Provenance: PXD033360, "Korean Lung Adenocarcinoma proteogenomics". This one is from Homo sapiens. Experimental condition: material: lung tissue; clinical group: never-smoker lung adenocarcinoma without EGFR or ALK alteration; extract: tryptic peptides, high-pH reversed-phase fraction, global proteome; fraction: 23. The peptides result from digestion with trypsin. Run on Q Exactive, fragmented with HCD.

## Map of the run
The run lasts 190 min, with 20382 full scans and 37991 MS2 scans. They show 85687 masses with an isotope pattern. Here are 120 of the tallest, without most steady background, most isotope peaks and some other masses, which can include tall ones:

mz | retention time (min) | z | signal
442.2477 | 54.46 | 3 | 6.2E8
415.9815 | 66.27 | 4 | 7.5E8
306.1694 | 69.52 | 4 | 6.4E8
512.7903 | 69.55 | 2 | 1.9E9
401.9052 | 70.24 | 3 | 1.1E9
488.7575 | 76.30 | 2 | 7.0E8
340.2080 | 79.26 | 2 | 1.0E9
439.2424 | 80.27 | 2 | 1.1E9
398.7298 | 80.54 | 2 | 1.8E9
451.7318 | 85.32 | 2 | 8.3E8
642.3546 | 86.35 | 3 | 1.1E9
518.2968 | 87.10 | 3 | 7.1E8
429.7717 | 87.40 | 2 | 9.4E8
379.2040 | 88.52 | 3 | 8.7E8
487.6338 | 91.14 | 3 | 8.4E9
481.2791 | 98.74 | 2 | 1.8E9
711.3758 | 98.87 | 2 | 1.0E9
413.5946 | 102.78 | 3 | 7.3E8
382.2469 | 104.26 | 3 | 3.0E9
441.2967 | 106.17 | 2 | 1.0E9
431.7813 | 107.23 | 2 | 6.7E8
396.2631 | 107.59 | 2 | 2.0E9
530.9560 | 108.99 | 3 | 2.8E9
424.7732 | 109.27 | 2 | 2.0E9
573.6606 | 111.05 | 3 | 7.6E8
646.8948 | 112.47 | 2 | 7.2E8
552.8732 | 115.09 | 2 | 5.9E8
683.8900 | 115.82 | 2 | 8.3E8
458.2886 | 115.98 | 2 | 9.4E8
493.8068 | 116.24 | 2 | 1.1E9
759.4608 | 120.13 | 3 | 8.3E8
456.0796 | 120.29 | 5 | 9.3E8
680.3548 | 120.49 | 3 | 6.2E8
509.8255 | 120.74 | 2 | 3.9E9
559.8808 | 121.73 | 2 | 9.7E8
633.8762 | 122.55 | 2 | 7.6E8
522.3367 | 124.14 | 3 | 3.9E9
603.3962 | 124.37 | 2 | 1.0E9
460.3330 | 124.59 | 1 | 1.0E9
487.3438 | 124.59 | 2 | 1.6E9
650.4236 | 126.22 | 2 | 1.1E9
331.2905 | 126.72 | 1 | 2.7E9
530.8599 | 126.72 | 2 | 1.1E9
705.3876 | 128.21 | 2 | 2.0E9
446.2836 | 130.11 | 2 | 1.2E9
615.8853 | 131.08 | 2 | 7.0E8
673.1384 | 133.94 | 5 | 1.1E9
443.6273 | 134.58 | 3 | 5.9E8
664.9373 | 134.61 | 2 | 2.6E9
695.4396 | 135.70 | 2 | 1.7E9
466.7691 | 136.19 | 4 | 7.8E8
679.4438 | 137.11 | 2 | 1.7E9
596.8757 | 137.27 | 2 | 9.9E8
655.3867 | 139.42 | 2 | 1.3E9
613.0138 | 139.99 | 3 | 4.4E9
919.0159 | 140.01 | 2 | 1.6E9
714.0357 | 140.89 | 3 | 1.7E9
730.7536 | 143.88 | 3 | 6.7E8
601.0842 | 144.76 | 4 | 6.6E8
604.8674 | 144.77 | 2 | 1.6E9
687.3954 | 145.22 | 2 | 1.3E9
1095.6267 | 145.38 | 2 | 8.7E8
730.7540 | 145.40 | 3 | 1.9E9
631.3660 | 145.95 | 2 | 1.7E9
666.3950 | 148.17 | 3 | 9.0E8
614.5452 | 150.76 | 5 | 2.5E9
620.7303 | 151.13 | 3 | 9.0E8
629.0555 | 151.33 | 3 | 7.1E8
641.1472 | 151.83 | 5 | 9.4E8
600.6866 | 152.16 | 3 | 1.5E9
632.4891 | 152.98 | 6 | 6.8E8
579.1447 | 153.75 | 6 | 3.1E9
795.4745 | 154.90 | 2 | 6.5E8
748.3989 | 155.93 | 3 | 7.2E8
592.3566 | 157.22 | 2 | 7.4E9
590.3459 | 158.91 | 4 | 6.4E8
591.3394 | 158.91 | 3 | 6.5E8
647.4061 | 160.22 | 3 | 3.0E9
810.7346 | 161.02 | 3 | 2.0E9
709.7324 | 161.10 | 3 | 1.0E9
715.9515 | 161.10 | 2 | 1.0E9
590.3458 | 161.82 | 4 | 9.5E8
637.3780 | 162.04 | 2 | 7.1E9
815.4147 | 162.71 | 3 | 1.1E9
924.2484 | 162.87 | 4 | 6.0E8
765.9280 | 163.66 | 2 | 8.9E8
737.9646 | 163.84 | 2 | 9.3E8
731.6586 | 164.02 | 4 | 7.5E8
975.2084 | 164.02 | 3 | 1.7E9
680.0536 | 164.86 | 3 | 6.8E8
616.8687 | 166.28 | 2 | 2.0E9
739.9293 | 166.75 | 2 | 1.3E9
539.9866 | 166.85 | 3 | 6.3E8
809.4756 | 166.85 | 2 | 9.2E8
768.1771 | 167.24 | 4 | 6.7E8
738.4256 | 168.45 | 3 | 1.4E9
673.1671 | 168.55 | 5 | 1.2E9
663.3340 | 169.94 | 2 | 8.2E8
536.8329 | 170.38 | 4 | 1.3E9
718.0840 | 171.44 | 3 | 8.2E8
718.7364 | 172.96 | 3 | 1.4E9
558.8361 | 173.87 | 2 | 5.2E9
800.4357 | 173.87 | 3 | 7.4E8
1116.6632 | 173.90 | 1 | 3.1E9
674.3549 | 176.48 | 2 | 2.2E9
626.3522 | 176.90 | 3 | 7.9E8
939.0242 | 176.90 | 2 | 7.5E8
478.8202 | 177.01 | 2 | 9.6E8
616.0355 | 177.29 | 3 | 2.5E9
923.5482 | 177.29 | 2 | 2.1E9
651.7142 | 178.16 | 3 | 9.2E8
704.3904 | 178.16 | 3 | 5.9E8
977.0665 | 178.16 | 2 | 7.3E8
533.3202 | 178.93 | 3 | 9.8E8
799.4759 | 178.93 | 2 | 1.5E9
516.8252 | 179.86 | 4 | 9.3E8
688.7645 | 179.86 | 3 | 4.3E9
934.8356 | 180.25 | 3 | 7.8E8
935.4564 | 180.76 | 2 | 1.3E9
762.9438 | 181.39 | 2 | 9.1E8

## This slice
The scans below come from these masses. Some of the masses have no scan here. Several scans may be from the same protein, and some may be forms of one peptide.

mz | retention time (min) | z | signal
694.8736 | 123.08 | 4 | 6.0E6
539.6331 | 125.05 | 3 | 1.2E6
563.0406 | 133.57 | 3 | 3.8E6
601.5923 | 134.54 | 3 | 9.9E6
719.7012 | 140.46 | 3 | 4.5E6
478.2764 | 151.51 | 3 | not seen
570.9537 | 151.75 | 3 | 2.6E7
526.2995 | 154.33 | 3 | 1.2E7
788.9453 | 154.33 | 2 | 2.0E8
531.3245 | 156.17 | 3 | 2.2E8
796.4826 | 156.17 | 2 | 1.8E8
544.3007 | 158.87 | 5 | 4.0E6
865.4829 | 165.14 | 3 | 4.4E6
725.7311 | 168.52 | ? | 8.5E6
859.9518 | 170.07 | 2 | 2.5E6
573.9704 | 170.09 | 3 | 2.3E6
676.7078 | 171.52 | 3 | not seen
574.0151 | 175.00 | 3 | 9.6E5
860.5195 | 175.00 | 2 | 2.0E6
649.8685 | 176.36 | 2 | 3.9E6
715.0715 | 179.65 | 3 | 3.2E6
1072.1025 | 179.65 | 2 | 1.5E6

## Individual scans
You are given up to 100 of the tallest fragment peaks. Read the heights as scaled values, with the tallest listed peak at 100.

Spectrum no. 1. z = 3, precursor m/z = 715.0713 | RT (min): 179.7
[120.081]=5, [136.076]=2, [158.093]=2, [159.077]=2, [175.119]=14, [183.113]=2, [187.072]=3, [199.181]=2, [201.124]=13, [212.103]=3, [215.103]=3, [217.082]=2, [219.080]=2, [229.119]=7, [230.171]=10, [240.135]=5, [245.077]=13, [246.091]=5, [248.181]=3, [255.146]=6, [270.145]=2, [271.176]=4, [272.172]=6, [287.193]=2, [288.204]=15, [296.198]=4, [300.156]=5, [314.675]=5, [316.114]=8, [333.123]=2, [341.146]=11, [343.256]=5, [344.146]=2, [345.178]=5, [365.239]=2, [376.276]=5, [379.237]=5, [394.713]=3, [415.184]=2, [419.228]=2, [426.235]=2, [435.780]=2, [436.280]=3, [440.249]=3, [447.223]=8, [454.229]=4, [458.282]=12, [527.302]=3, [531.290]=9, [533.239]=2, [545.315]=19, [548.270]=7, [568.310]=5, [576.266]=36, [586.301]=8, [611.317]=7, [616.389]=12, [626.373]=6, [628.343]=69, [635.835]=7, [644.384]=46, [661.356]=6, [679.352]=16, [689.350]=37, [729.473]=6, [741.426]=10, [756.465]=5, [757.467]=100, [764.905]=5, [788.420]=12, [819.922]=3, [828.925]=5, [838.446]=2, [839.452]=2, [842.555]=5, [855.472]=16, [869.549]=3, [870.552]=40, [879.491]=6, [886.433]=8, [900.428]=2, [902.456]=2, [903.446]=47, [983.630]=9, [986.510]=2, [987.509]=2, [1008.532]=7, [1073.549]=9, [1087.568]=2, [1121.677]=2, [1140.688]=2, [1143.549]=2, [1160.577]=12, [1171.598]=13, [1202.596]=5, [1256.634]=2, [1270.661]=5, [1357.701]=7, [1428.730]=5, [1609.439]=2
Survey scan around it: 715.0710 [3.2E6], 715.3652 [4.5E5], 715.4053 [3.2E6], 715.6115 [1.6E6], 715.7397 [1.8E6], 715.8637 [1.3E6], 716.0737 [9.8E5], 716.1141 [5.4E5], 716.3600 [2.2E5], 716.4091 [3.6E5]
Fragment annotation: 175.119 (y1), 288.204 (y2), 531.290 (y5), 628.343 (y6), 314.675 (y6++), 741.426 (y7), 855.472 (y8), 986.510 (y9), 1073.549 (y10), 1160.577 (y11), 343.256 (b1), 458.282 (b2), 545.315 (b3), 644.384 (b4), 757.467 (b5), 870.552 (b6), 983.630 (b7), 158.093 (y1-NH3), 271.176 (y2-NH3), 611.317 (y6-NH3), 838.446 (y8-NH3), 1143.549 (y11-NH3), 1256.634 (y12-NH3), 527.302 (b3-H2O), 626.373 (b4-H2O), 616.389 (a4), 729.473 (a5), 842.555 (a6), 159.077 (internal GE-CO), 183.113 (internal LS-H2O), 187.072 (internal GE), 201.124 (internal LS), 212.103 (internal PGG), 219.080 (internal SM), 246.091 (internal MN), 300.156 (internal GEL), 333.123 (internal SMN), 341.146 (internal PGGE), 454.229 (internal PGGEL), 230.171 (tag ion), 987.509 (y9 M+1)
Interpretation: [TMT6plex]-LDSVLLLSSMNLPGGELR
Reliability: 99%

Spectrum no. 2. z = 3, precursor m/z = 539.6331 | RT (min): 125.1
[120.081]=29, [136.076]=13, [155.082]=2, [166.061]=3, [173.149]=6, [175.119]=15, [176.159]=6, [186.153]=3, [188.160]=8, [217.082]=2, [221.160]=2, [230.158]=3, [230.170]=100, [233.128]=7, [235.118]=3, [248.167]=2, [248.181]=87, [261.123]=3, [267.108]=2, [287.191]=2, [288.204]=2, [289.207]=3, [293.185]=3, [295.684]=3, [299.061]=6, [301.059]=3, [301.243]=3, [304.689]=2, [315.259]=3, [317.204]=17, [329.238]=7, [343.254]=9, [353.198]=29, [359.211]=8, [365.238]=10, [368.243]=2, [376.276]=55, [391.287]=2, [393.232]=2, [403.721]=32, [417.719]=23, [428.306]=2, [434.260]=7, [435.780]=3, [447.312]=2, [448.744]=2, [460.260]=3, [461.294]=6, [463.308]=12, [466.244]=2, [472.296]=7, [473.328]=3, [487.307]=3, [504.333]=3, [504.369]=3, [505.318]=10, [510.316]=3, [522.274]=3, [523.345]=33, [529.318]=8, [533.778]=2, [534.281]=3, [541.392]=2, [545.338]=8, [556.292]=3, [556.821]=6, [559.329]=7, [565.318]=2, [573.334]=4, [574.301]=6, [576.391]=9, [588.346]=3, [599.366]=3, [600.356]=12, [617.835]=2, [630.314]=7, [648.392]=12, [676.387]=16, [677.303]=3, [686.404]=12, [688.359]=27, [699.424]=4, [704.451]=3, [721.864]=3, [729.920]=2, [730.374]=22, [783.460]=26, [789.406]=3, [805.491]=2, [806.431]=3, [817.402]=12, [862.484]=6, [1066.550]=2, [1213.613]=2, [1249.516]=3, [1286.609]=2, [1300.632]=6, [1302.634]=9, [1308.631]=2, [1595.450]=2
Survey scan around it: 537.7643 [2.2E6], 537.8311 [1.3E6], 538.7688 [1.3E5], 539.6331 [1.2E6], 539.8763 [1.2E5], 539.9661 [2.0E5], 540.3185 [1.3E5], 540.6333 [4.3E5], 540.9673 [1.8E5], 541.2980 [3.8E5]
Fragment annotation: 376.276 (y1), 523.345 (y2), 686.404 (y3), 783.460 (y4), 287.191 (b1), 434.260 (b2), 295.684 (b3++), 353.198 (b4++), 417.719 (b5++), 466.244 (b6++), 573.334 (b3-NH3), 688.359 (b4-NH3), 817.402 (b5-NH3), 120.081 (immonium F), 136.076 (immonium Y), 230.170 (tag ion)
Interpretation: [TMT6plex]-GFRDEPYFK[TMT6plex]
Reliability: 99%
Probable co-eluting peptide: [TMT6plex]-LEGFHTQISK[TMT6plex]/3 at m/z 539.98, with 463.308 (y2), 472.296 (b2), 529.318 (b3), 576.391 (y3), 676.387 (b4), 704.451 (y4)

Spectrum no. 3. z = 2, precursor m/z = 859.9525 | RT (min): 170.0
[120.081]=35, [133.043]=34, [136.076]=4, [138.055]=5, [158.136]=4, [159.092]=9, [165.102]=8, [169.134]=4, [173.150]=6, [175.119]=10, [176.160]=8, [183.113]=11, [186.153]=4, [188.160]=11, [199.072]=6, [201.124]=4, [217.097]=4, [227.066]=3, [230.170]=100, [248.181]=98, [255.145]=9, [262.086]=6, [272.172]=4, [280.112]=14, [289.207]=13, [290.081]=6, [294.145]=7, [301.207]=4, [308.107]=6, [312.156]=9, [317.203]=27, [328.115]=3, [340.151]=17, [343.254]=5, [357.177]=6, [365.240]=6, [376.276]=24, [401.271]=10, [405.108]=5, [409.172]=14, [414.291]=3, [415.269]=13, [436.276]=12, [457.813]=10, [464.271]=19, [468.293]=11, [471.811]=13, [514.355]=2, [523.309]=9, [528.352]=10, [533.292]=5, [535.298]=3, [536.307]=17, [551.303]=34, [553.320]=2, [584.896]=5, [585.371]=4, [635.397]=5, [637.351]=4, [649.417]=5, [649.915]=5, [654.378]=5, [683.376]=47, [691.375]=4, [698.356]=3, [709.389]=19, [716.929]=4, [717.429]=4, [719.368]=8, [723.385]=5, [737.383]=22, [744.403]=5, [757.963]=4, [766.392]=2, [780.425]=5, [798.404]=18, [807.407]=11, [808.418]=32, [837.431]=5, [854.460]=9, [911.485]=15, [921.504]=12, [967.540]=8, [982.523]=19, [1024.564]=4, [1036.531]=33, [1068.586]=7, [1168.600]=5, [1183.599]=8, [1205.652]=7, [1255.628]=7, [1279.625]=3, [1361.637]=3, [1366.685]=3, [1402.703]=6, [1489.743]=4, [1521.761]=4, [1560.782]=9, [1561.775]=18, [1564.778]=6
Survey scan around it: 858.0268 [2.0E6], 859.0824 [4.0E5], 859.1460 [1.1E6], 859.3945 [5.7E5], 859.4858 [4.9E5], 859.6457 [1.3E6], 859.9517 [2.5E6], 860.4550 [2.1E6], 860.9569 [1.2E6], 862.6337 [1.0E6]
Fragment annotation: 376.276 (y1), 536.307 (y2), 683.376 (y3), 798.404 (y4), 911.485 (y5), 982.523 (y6), 1168.600 (y7), 1255.628 (y8), 1402.703 (y9), 317.203 (b1), 464.271 (b2), 551.303 (b3), 737.383 (b4), 808.418 (b5), 921.504 (b6), 1036.531 (b7), 1183.599 (b8), 533.292 (b3-H2O), 719.368 (b4-H2O), 289.207 (a1), 436.276 (a2), 523.309 (a3), 709.389 (a4), 780.425 (a5), 120.081 (immonium F), 133.043 (immonium C(cam)), 159.092 (immonium W), 230.170 (tag ion)
Interpretation: [TMT6plex]-SFSWALDFC[Carbamidomethyl]K[TMT6plex]
Reliability: 99%

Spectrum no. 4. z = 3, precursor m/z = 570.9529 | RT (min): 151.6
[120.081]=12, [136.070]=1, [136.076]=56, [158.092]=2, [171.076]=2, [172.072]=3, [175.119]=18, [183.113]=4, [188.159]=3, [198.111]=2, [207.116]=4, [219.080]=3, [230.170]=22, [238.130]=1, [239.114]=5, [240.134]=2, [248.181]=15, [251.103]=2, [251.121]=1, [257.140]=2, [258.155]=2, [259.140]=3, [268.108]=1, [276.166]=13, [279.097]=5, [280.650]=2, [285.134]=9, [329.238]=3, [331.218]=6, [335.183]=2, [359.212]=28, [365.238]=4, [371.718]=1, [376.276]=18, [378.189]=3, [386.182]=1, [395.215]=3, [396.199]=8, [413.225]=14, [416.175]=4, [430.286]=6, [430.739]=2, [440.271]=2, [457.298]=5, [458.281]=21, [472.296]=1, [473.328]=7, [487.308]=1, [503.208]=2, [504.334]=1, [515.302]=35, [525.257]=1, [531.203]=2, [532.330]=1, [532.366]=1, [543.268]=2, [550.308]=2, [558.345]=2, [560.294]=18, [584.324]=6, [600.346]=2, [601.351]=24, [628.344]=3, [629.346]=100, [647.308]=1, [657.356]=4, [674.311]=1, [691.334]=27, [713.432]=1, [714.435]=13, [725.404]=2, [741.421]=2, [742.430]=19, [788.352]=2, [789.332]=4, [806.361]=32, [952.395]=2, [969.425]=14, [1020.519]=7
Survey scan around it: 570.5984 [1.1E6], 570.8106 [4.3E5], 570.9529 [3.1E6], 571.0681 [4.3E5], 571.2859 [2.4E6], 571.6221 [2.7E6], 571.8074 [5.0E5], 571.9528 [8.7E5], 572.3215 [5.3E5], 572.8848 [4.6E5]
Fragment annotation: 175.119 (y1), 276.166 (y2), 413.225 (y3), 207.116 (y3++), 560.294 (y4), 280.650 (y4++), 691.334 (y5), 806.361 (y6), 969.425 (y7), 359.212 (b1), 458.281 (b2), 515.302 (b3), 629.346 (b4), 742.430 (b5), 1020.519 (b7), 158.092 (y1-NH3), 258.155 (y2-H2O), 259.140 (y2-NH3), 395.215 (y3-H2O), 396.199 (y3-NH3), 198.111 (y3-H2O++), 543.268 (y4-NH3), 674.311 (y5-NH3), 788.352 (y6-H2O), 789.332 (y6-NH3), 952.395 (y7-NH3), 440.271 (b2-H2O), 725.404 (b5-NH3), 331.218 (a1), 430.286 (a2), 487.308 (a3), 601.351 (a4), 714.435 (a5), 172.072 (internal GN), 239.114 (internal HT), 251.103 (internal YD-CO), 257.140 (internal FH-CO), 279.097 (internal YD), 285.134 (internal FH), 386.182 (internal FHT), 416.175 (internal MFH), 531.203 (internal DMFH), 120.081 (immonium F), 136.076 (immonium Y), 230.170 (tag ion)
Interpretation: [TMT6plex]-EVGNLYDMFHTR
Reliability: 99%

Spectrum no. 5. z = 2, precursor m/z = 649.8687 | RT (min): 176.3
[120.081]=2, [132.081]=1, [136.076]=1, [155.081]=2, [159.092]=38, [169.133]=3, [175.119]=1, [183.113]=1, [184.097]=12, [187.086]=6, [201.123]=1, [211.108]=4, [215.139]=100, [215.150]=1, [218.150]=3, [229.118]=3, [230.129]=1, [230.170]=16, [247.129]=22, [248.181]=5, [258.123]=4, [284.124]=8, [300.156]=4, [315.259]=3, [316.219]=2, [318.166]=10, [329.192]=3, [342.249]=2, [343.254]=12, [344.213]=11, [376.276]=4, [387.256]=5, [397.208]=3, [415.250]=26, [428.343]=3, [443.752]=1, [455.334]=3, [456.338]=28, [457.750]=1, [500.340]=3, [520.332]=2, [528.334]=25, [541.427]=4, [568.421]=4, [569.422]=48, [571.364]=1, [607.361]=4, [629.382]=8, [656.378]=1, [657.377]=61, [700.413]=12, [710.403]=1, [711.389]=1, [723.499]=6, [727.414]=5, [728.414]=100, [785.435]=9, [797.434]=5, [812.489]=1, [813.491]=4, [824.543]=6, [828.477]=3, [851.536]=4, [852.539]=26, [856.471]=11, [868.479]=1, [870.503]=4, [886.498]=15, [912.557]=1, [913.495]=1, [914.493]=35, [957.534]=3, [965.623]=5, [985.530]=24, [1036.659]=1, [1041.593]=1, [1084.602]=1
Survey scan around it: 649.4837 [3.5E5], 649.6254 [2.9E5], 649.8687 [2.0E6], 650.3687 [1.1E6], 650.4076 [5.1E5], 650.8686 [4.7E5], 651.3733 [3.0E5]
Fragment annotation: 215.139 (y2), 344.213 (b1), 415.250 (b2), 528.334 (b3), 657.377 (b4), 728.414 (b5), 914.493 (b6), 985.530 (b7), 1084.602 (b8), 710.403 (b5-H2O), 711.389 (b5-NH3), 316.219 (a1), 387.256 (a2), 500.340 (a3), 629.382 (a4), 886.498 (a6), 957.534 (a7), 230.129 (internal AW-CO), 258.123 (internal AW), 159.092 (immonium W), 230.170 (tag ion)
Interpretation: [TMT6plex]-NALEAWAVPV
Reliability: 99%

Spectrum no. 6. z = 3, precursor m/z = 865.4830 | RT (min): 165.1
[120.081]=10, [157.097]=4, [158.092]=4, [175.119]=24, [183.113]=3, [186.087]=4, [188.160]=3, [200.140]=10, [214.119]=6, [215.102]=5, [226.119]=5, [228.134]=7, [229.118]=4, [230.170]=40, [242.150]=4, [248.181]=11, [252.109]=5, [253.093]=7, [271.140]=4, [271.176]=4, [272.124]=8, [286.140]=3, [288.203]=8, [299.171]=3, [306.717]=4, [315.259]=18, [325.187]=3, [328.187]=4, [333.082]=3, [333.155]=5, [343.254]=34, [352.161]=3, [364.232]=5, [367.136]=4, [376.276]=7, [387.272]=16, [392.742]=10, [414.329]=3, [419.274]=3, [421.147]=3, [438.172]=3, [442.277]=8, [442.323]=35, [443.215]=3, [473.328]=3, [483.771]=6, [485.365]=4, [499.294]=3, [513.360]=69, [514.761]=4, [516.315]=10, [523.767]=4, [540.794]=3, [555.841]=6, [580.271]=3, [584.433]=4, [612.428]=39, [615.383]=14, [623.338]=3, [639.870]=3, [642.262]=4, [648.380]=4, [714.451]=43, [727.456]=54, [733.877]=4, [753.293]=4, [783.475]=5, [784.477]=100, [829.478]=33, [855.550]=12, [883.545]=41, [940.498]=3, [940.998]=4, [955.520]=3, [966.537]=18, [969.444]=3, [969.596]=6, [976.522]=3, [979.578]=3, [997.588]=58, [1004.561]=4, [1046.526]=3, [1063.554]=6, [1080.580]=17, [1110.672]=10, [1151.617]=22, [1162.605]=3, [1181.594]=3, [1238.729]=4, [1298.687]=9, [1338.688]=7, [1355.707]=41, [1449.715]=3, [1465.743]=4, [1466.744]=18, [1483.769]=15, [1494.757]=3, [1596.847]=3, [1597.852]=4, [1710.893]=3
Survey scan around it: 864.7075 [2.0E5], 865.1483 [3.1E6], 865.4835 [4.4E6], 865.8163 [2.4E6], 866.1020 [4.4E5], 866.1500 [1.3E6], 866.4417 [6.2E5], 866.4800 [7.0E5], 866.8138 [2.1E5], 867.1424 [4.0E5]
Fragment annotation: 175.119 (y1), 288.203 (y2), 387.272 (y3), 516.315 (y4), 615.383 (y5), 714.451 (y6), 829.478 (y7), 966.537 (y8), 483.771 (y8++), 1080.580 (y9), 540.794 (y9++), 1151.617 (y10), 1298.687 (y11), 1355.707 (y12), 1483.769 (y13), 1596.847 (y14), 1710.893 (y15), 343.254 (b1), 442.323 (b2), 513.360 (b3), 612.428 (b4), 727.456 (b5), 784.477 (b6), 883.545 (b7), 997.588 (b8), 1110.672 (b9), 1238.729 (b10), 940.498 (b16++), 158.092 (y1-NH3), 271.176 (y2-NH3), 1063.554 (y9-NH3), 1338.688 (y12-NH3), 1465.743 (y13-H2O), 1466.744 (y13-NH3), 733.877 (y13-NH3++), 979.578 (b8-H2O), 315.259 (a1), 414.329 (a2), 485.365 (a3), 584.433 (a4), 855.550 (a7), 969.596 (a8), 157.097 (internal GV), 186.087 (internal QG), 200.140 (internal NI-CO), 214.119 (internal VN), 215.102 (internal VD), 228.134 (internal NI), 229.118 (internal VE), 242.150 (internal IQ), 252.109 (internal NH), 253.093 (internal HD), 271.140 (internal GVN), 272.124 (internal VDG), 286.140 (internal AVD), 299.171 (internal IQG), 328.187 (internal VVE), 333.155 (internal QGF), 352.161 (internal HDV), 367.136 (internal NHD), 438.172 (internal ANHD), 443.215 (internal DVVE), 120.081 (immonium F), 230.170 (tag ion), 940.998 (b16++ M+1), 1597.852 (y14 M+1)
Interpretation: [TMT6plex]-IVAVDGVNIQGFANHDVVEVLR isolated at M+1
Reliability: 99%

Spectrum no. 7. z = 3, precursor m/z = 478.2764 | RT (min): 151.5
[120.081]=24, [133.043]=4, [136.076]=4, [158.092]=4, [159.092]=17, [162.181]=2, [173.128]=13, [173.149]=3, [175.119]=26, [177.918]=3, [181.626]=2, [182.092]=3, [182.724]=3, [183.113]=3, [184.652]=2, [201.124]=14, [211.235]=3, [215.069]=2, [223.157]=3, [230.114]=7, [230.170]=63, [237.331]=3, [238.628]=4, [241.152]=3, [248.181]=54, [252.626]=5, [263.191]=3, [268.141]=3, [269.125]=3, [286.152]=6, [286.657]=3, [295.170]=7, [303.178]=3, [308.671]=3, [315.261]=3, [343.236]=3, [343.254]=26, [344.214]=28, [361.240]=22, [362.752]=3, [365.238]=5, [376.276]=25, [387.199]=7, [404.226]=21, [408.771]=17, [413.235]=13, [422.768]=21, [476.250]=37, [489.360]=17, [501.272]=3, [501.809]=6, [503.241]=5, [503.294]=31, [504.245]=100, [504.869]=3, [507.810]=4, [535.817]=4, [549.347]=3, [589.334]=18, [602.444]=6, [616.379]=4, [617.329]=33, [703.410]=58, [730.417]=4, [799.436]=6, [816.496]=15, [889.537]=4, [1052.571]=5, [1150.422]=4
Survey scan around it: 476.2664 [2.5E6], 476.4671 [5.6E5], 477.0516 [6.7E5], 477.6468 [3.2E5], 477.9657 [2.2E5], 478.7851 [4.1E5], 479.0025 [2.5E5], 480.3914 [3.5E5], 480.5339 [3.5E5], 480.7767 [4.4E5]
Fragment annotation: 175.119 (y1), 303.178 (y2), 404.226 (y3), 503.294 (y4), 616.379 (y5), 703.410 (y6), 816.496 (y7), 344.214 (b1), 504.245 (b2), 617.329 (b3), 730.417 (b4), 158.092 (y1-NH3), 286.152 (y2-NH3), 387.199 (y3-NH3), 799.436 (b5-H2O), 476.250 (a2), 589.334 (a3), 173.128 (internal IS-CO), 183.113 (internal IS-H2O), 201.124 (internal IS), 230.114 (internal TQ), 133.043 (immonium C(cam)), 230.170 (tag ion)
Interpretation: [TMT6plex]-NC[Carbamidomethyl]IISLVTQR
Reliability: 99%

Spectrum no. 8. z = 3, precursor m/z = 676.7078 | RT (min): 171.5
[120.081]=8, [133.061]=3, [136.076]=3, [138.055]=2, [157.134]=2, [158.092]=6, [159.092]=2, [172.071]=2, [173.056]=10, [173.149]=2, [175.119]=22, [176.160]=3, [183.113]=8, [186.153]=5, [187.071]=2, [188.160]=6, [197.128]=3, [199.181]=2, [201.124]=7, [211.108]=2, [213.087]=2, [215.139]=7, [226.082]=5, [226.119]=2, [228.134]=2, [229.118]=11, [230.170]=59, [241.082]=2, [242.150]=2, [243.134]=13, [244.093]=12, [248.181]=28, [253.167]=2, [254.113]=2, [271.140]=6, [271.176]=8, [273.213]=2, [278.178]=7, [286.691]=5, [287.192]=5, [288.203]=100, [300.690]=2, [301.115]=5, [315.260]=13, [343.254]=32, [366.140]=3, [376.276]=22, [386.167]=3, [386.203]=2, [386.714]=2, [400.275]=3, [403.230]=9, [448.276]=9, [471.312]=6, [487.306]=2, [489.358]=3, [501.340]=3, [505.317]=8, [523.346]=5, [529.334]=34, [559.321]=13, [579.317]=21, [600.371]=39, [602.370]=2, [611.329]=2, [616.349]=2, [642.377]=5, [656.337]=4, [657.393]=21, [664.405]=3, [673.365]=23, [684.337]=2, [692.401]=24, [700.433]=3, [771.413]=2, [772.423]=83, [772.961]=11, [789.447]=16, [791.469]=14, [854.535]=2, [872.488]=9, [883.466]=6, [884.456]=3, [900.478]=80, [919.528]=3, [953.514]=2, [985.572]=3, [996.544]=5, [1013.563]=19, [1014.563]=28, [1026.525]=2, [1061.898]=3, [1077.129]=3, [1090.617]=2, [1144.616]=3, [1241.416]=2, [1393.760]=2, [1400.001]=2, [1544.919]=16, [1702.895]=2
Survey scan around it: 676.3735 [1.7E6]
Fragment annotation: 175.119 (y1), 288.203 (y2), 403.230 (y3), 559.321 (y5), 673.365 (y6), 1014.563 (y9), 343.254 (b1), 529.334 (b2), 600.371 (b3), 657.393 (b4), 772.423 (b5), 900.478 (b6), 1013.563 (b7), 158.092 (y1-NH3), 271.176 (y2-NH3), 386.203 (y3-NH3), 656.337 (y6-NH3), 884.456 (y8-NH3), 996.544 (b7-NH3), 315.260 (a1), 501.340 (a2), 872.488 (a6), 985.572 (a7), 172.071 (internal NG), 173.056 (internal GD), 201.124 (internal EV-CO), 211.108 (internal EV-H2O), 215.139 (internal LE-CO), 229.118 (internal EV), 242.150 (internal QI), 243.134 (internal LE), 244.093 (internal DQ), 271.140 (internal VNG), 301.115 (internal GDQ), 386.167 (internal NGVD), 159.092 (immonium W), 230.170 (tag ion)
Interpretation: [TMT6plex]-LWAGDQILEVNGVDLR isolated at M+1
Reliability: 99%

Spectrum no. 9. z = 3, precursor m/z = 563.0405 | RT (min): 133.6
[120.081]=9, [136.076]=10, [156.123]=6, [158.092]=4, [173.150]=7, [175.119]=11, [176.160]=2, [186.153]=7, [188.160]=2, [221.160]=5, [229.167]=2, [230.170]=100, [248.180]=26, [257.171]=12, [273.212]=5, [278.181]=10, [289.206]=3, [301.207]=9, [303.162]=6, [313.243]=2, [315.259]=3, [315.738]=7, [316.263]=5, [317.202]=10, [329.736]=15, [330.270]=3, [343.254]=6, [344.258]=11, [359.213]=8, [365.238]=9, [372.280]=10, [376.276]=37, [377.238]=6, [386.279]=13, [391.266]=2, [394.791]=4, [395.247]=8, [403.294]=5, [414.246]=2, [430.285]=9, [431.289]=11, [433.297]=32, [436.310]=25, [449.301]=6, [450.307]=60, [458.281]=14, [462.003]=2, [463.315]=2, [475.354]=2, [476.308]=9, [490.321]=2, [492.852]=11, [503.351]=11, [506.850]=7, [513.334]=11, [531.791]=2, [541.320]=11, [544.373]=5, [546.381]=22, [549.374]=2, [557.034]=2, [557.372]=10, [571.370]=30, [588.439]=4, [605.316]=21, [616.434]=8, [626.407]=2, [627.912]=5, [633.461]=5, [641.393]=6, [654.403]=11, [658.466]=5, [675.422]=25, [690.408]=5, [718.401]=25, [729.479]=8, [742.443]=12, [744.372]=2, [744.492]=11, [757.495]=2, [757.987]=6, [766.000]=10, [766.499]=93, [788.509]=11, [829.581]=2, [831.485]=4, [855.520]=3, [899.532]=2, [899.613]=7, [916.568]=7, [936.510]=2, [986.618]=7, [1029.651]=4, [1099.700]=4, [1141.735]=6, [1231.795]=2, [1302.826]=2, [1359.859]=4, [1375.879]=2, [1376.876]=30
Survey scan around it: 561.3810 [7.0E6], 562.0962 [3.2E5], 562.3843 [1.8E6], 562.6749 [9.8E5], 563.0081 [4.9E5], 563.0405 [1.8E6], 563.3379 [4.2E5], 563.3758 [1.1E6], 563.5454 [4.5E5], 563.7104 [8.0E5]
Fragment annotation: 376.276 (y1), 433.297 (y2), 546.381 (y3), 675.422 (y4), 788.509 (y5), 916.568 (y6), 1029.651 (y7), 301.207 (b1), 658.466 (b2), 329.736 (b2++), 386.279 (b3++), 899.613 (b4), 450.307 (b4++), 506.850 (b5++), 1141.735 (b6), 571.370 (b6++), 627.912 (b7++), 899.532 (y6-NH3), 273.212 (a1), 557.034 (precursor-H2O+++), 230.170 (tag ion)
Interpretation: [TMT6plex]-AK[TMT6plex]LQIELGK[TMT6plex]
Reliability: 99%

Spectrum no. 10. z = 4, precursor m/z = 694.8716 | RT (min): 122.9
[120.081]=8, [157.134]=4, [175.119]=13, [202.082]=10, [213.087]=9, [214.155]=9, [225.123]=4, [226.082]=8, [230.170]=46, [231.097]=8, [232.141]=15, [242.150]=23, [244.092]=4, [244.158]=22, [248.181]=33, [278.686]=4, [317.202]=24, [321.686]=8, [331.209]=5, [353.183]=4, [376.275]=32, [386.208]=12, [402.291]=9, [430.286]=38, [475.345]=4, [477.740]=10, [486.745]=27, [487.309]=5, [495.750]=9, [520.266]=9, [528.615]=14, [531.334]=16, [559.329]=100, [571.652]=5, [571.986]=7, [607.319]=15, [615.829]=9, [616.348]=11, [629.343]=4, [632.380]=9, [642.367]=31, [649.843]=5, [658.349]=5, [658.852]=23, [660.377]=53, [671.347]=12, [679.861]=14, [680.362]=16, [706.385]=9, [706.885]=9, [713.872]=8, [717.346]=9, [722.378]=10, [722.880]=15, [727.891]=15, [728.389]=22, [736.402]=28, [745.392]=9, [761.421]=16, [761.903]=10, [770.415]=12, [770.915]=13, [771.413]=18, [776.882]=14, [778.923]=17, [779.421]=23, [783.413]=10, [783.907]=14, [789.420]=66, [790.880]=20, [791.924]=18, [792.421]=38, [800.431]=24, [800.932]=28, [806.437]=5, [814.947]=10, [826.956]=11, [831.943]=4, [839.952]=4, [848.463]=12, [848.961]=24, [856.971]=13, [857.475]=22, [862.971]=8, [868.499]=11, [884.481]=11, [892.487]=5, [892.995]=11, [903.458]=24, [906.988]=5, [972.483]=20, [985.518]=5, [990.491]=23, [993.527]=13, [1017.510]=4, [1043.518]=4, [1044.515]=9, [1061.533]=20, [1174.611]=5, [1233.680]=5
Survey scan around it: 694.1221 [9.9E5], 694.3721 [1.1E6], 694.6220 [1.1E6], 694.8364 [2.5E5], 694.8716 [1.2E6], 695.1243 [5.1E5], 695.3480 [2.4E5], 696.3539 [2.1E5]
Fragment annotation: 175.119 (y1), 232.141 (y2), 487.309 (y4), 244.158 (y4++), 616.348 (y5), 745.392 (y6), 615.829 (y10++), 679.861 (y11++), 736.402 (y12++), 800.431 (y13++), 856.971 (y14++), 571.652 (y14+++), 892.487 (y15++), 317.202 (b1), 430.286 (b2), 559.329 (b3), 660.377 (b4), 789.420 (b5), 903.458 (b6), 990.491 (b7), 1061.533 (b8), 1174.611 (b9), 607.319 (y10-NH3++), 671.347 (y11-NH3++), 727.891 (y12-NH3++), 791.924 (y13-NH3++), 848.463 (y14-NH3++), 642.367 (b4-H2O), 771.413 (b5-H2O), 972.483 (b7-H2O), 1043.518 (b8-H2O), 402.291 (a2), 531.334 (a3), 632.380 (a4), 761.421 (a5), 202.082 (internal NS), 213.087 (internal ET-H2O), 214.155 (internal LQ-CO), 226.082 (internal EN-H2O), 231.097 (internal ET), 242.150 (internal LQ), 244.092 (internal EN), 230.170 (tag ion), 571.986 (y14+++ M+1), 680.362 (y11++ M+1), 728.389 (y12-NH3++ M+1), 792.421 (y13-NH3++ M+1), 800.932 (y13++ M+1), 848.961 (y14-NH3++ M+1), 857.475 (y14++ M+1), 892.995 (y15++ M+1), 1044.515 (b8-H2O M+1)
Interpretation: [TMT6plex]-SLETENSALQLQVTEREEVRGR isolated at M+3
Reliability: 98%

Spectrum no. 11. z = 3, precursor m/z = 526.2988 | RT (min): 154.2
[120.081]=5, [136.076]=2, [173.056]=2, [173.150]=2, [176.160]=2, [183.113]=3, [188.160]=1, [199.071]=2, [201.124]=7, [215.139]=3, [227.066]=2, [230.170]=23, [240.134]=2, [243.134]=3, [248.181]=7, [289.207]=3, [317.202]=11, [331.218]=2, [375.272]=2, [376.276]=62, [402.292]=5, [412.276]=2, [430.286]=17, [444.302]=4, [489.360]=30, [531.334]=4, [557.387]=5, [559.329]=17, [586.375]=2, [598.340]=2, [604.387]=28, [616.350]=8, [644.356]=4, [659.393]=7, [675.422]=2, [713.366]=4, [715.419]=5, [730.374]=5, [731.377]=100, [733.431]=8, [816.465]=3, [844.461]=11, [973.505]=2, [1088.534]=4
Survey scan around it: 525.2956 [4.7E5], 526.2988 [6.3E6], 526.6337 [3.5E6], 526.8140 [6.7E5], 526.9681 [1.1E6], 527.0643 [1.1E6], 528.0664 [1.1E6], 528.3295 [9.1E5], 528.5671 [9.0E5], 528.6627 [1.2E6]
Fragment annotation: 376.276 (y1), 489.360 (y2), 604.387 (y3), 733.431 (y4), 317.202 (b1), 430.286 (b2), 559.329 (b3), 616.350 (b4), 731.377 (b5), 844.461 (b6), 973.505 (b7), 1088.534 (b8), 586.375 (y3-H2O), 715.419 (y4-H2O), 412.276 (b2-H2O), 598.340 (b4-H2O), 713.366 (b5-H2O), 289.207 (a1), 402.292 (a2), 531.334 (a3), 816.465 (a6), 173.056 (internal GD), 215.139 (internal LE-CO), 243.134 (internal LE), 230.170 (tag ion)
Interpretation: [TMT6plex]-SLEGDLEDLK[TMT6plex]
Reliability: 99%

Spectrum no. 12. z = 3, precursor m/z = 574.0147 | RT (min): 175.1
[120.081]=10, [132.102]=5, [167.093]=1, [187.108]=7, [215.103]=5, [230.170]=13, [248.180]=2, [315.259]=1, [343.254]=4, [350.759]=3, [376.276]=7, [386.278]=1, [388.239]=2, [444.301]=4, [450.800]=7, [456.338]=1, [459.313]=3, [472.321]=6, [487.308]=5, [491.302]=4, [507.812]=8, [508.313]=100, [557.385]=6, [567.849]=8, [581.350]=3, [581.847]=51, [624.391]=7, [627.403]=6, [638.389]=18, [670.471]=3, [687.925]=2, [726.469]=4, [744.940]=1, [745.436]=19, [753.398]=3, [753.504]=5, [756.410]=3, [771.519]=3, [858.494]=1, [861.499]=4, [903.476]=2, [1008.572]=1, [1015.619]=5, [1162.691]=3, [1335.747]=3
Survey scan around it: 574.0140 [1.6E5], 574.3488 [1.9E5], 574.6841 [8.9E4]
Fragment annotation: 132.102 (y1), 343.254 (b1), 350.759 (b2++), 386.278 (b3++), 450.800 (b4++), 1015.619 (b5), 508.313 (b5++), 1162.691 (b6), 581.847 (b6++), 638.389 (b7++), 687.925 (b8++), 745.436 (b9++), 315.259 (a1), 187.108 (internal VD-CO), 215.103 (internal VD), 120.081 (immonium F), 230.170 (tag ion)
Interpretation: [TMT6plex]-LK[TMT6plex]AEDFIVDVI
Reliability: 99%

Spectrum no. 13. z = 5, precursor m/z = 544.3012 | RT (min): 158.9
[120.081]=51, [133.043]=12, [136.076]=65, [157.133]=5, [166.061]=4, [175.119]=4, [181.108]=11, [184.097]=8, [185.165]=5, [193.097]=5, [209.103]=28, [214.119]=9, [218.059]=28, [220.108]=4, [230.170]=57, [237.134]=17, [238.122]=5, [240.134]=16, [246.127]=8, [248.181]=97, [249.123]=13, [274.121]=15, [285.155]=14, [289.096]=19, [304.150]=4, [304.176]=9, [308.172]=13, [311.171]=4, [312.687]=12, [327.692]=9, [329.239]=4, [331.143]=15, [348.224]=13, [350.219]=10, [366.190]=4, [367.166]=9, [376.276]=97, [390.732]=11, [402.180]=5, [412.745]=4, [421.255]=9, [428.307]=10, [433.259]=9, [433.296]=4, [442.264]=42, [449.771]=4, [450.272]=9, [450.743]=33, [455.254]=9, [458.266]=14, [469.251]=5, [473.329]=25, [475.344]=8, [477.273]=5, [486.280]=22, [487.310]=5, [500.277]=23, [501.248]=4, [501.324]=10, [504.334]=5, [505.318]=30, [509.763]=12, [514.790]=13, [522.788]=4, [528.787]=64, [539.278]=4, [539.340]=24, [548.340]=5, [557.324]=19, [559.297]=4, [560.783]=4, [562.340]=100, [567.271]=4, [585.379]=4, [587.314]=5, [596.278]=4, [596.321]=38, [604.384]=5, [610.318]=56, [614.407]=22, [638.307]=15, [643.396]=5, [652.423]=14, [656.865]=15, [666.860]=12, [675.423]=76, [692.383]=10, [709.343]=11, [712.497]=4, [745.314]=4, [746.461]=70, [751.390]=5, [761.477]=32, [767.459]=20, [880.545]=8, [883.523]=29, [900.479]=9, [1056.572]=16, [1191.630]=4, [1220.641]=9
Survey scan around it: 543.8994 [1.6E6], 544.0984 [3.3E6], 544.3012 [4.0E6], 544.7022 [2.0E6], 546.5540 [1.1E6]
Fragment annotation: 376.276 (y1), 505.318 (y2), 562.340 (y3), 675.423 (y4), 746.461 (y5), 883.523 (y6), 442.264 (y6++), 548.340 (y8++), 656.865 (y10++), 692.383 (y11++), 900.479 (b6), 450.743 (b6++), 500.277 (b7++), 1056.572 (b8), 528.787 (b8++), 610.318 (b9++), 666.860 (b10++), 487.310 (y2-H2O), 433.259 (y6-H2O++), 539.340 (y8-H2O++), 181.108 (internal HA-CO), 209.103 (internal HA), 214.119 (internal GVG), 218.059 (internal GC[Carbamidomethyl]), 237.134 (internal VH), 246.127 (internal C[Carbamidomethyl]L-CO), 274.121 (internal C[Carbamidomethyl]L), 289.096 (internal AGC[Carbamidomethyl]), 308.172 (internal VHA), 331.143 (internal GC[Carbamidomethyl]L), 350.219 (internal LVH), 402.180 (internal LAGC[Carbamidomethyl]), 421.255 (internal LVHA), 120.081 (immonium F), 133.043 (immonium C(cam)), 136.076 (immonium Y), 230.170 (tag ion)
Interpretation: [TMT6plex]-FEHSLGVGYLAGC[Carbamidomethyl]LVHALGEK[TMT6plex] isolated at M+2
Reliability: 99%

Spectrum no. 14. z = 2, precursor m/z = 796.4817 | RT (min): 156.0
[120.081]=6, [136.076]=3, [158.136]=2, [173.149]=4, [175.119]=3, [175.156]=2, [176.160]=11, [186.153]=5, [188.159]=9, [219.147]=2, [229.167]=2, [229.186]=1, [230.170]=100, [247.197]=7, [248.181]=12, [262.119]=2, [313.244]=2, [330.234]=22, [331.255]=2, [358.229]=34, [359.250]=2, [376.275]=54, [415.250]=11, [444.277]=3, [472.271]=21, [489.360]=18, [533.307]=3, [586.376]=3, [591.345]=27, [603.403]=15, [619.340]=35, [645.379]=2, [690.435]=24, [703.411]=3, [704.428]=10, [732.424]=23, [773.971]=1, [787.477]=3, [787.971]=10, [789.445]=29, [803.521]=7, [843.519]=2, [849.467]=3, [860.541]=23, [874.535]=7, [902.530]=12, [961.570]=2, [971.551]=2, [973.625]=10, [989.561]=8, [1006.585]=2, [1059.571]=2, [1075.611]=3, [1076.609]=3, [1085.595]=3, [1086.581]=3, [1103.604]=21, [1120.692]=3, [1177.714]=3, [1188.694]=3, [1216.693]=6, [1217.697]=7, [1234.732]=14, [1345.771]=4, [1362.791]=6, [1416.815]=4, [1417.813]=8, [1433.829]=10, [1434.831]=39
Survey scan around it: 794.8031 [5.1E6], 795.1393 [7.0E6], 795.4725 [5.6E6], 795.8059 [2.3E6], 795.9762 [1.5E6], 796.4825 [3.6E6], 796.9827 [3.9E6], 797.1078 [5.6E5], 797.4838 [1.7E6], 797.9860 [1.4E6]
Fragment annotation: 376.275 (y1), 489.360 (y2), 603.403 (y3), 690.435 (y4), 803.521 (y5), 860.541 (y6), 973.625 (y7), 1120.692 (y8), 1177.714 (y9), 1234.732 (y10), 358.229 (b1), 415.250 (b2), 472.271 (b3), 619.340 (b4), 732.424 (b5), 789.445 (b6), 902.530 (b7), 989.561 (b8), 1103.604 (b9), 1216.693 (b10), 359.250 (y1-NH3), 586.376 (y3-NH3), 843.519 (y6-NH3), 971.551 (b8-H2O), 1085.595 (b9-H2O), 1086.581 (b9-NH3), 330.234 (a1), 444.277 (a3), 591.345 (a4), 704.428 (a5), 874.535 (a7), 961.570 (a8), 1075.611 (a9), 1188.694 (a10), 787.477 (precursor-H2O++), 787.971 (precursor-NH3++), 262.119 (internal GGF), 120.081 (immonium F), 230.170 (tag ion), 1076.609 (a9 M+1), 1217.697 (b10 M+1)
Interpretation: [TMT6plex]-QGGFLGLSNIK[TMT6plex]
Reliability: 99%

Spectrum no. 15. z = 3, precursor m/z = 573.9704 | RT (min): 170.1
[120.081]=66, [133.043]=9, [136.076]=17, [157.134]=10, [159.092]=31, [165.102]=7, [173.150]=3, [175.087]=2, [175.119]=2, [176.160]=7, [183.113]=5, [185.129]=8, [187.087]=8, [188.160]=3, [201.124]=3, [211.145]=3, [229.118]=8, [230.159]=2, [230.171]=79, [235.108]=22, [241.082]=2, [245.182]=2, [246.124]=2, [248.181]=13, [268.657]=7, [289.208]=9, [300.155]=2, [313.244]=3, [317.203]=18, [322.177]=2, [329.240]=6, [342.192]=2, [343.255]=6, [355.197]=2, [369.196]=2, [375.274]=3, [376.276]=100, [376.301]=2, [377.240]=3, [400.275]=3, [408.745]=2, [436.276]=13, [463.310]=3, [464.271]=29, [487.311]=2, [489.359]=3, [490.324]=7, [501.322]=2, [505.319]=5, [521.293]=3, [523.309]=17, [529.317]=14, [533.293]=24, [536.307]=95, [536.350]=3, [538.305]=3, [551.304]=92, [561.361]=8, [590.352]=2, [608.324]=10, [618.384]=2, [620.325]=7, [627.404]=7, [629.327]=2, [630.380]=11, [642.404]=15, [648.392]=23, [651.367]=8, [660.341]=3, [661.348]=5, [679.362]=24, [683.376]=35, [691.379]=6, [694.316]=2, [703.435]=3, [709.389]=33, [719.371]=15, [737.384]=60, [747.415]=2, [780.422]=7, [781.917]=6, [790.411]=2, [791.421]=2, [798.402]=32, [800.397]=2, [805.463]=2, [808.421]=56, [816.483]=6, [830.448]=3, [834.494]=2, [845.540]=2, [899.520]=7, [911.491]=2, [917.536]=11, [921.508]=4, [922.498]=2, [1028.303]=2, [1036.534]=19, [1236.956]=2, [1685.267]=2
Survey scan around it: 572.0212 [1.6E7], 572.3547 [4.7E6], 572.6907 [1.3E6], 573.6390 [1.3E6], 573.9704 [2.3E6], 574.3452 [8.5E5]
Fragment annotation: 376.276 (y1), 536.307 (y2), 268.657 (y2++), 683.376 (y3), 342.192 (y3++), 798.402 (y4), 911.491 (y5), 317.203 (b1), 464.271 (b2), 551.304 (b3), 737.384 (b4), 808.421 (b5), 921.508 (b6), 1036.534 (b7), 533.293 (b3-H2O), 719.371 (b4-H2O), 790.411 (b5-H2O), 289.208 (a1), 436.276 (a2), 523.309 (a3), 709.389 (a4), 780.422 (a5), 157.134 (internal AL-CO), 185.129 (internal AL), 201.124 (internal LD-CO), 229.118 (internal LD), 235.108 (internal FS), 300.155 (internal ALD), 120.081 (immonium F), 133.043 (immonium C(cam)), 159.092 (immonium W), 230.171 (tag ion), 791.421 (b5-H2O M+1)
Interpretation: [TMT6plex]-SFSWALDFC[Carbamidomethyl]K[TMT6plex] isolated at M+1
Reliability: 99%

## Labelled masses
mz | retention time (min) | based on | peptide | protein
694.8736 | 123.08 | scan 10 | [TMT6plex]-SLETENSALQLQVTEREEVRGR isolated at M+3 | LMNB1
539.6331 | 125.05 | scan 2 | [TMT6plex]-GFRDEPYFK[TMT6plex] | PATJ
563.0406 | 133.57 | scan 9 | [TMT6plex]-AK[TMT6plex]LQIELGK[TMT6plex] | LMNB1
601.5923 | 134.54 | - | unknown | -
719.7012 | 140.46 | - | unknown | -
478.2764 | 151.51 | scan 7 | [TMT6plex]-NC[Carbamidomethyl]IISLVTQR | EXOSC2
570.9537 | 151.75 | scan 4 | [TMT6plex]-EVGNLYDMFHTR | SAMHD1
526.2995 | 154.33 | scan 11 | [TMT6plex]-SLEGDLEDLK[TMT6plex] | LMNB1
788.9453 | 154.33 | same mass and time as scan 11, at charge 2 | [TMT6plex]-SLEGDLEDLK[TMT6plex] | LMNB1
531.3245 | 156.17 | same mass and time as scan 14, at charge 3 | [TMT6plex]-QGGFLGLSNIK[TMT6plex] | MUC1
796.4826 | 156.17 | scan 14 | [TMT6plex]-QGGFLGLSNIK[TMT6plex] | MUC1
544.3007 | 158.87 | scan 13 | [TMT6plex]-FEHSLGVGYLAGC[Carbamidomethyl]LVHALGEK[TMT6plex] isolated at M+2 | SAMHD1
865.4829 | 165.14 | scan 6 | [TMT6plex]-IVAVDGVNIQGFANHDVVEVLR isolated at M+1 | PATJ
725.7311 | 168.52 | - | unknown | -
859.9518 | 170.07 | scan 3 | [TMT6plex]-SFSWALDFC[Carbamidomethyl]K[TMT6plex] | FUT3
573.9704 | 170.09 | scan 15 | [TMT6plex]-SFSWALDFC[Carbamidomethyl]K[TMT6plex] isolated at M+1 | FUT3
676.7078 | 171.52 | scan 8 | [TMT6plex]-LWAGDQILEVNGVDLR isolated at M+1 | PATJ
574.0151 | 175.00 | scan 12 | [TMT6plex]-LK[TMT6plex]AEDFIVDVI | SAMHD1
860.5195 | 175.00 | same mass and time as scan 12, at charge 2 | [TMT6plex]-LK[TMT6plex]AEDFIVDVI | SAMHD1
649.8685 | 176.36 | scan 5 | [TMT6plex]-NALEAWAVPV | FUT3 (or a close relative)
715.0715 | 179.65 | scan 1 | [TMT6plex]-LDSVLLLSSMNLPGGELR | EXOSC2
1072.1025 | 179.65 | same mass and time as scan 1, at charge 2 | [TMT6plex]-LDSVLLLSSMNLPGGELR | EXOSC2

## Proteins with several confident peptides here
- Scans 1 and 7: 2 peptides of Exosome complex component RRP4 (EXOSC2, Q13868). These scans cover residues 104-121 and 239-248 of its 293 residues.
- Scans 2, 6 and 8: 3 peptides of InaD-like protein (PATJ, Q8NI35). These scans cover residues 418-439, 814-822 and 1479-1494 of its 1801 residues.
- Scans 3, 5 and 15: 2 peptides of 3-galactosyl-N-acetylglucosaminide 4-alpha-L-fucosyltransferase FUT3 (FUT3, P21217). These scans cover residues 263-272 and 330-339 of its 361 residues. 1 of the peptides could also come from a close relative.
- Scans 4, 12 and 13: 3 peptides of Deoxynucleoside triphosphate triphosphohydrolase SAMHD1 (SAMHD1, Q9Y3Z3). These scans cover residues 165-185, 355-366 and 493-503 of its 626 residues.
- Scans 9, 10 and 11: 3 peptides of Lamin-B1 (LMNB1, P20700). These scans cover residues 52-73, 101-109 and 158-167 of its 586 residues.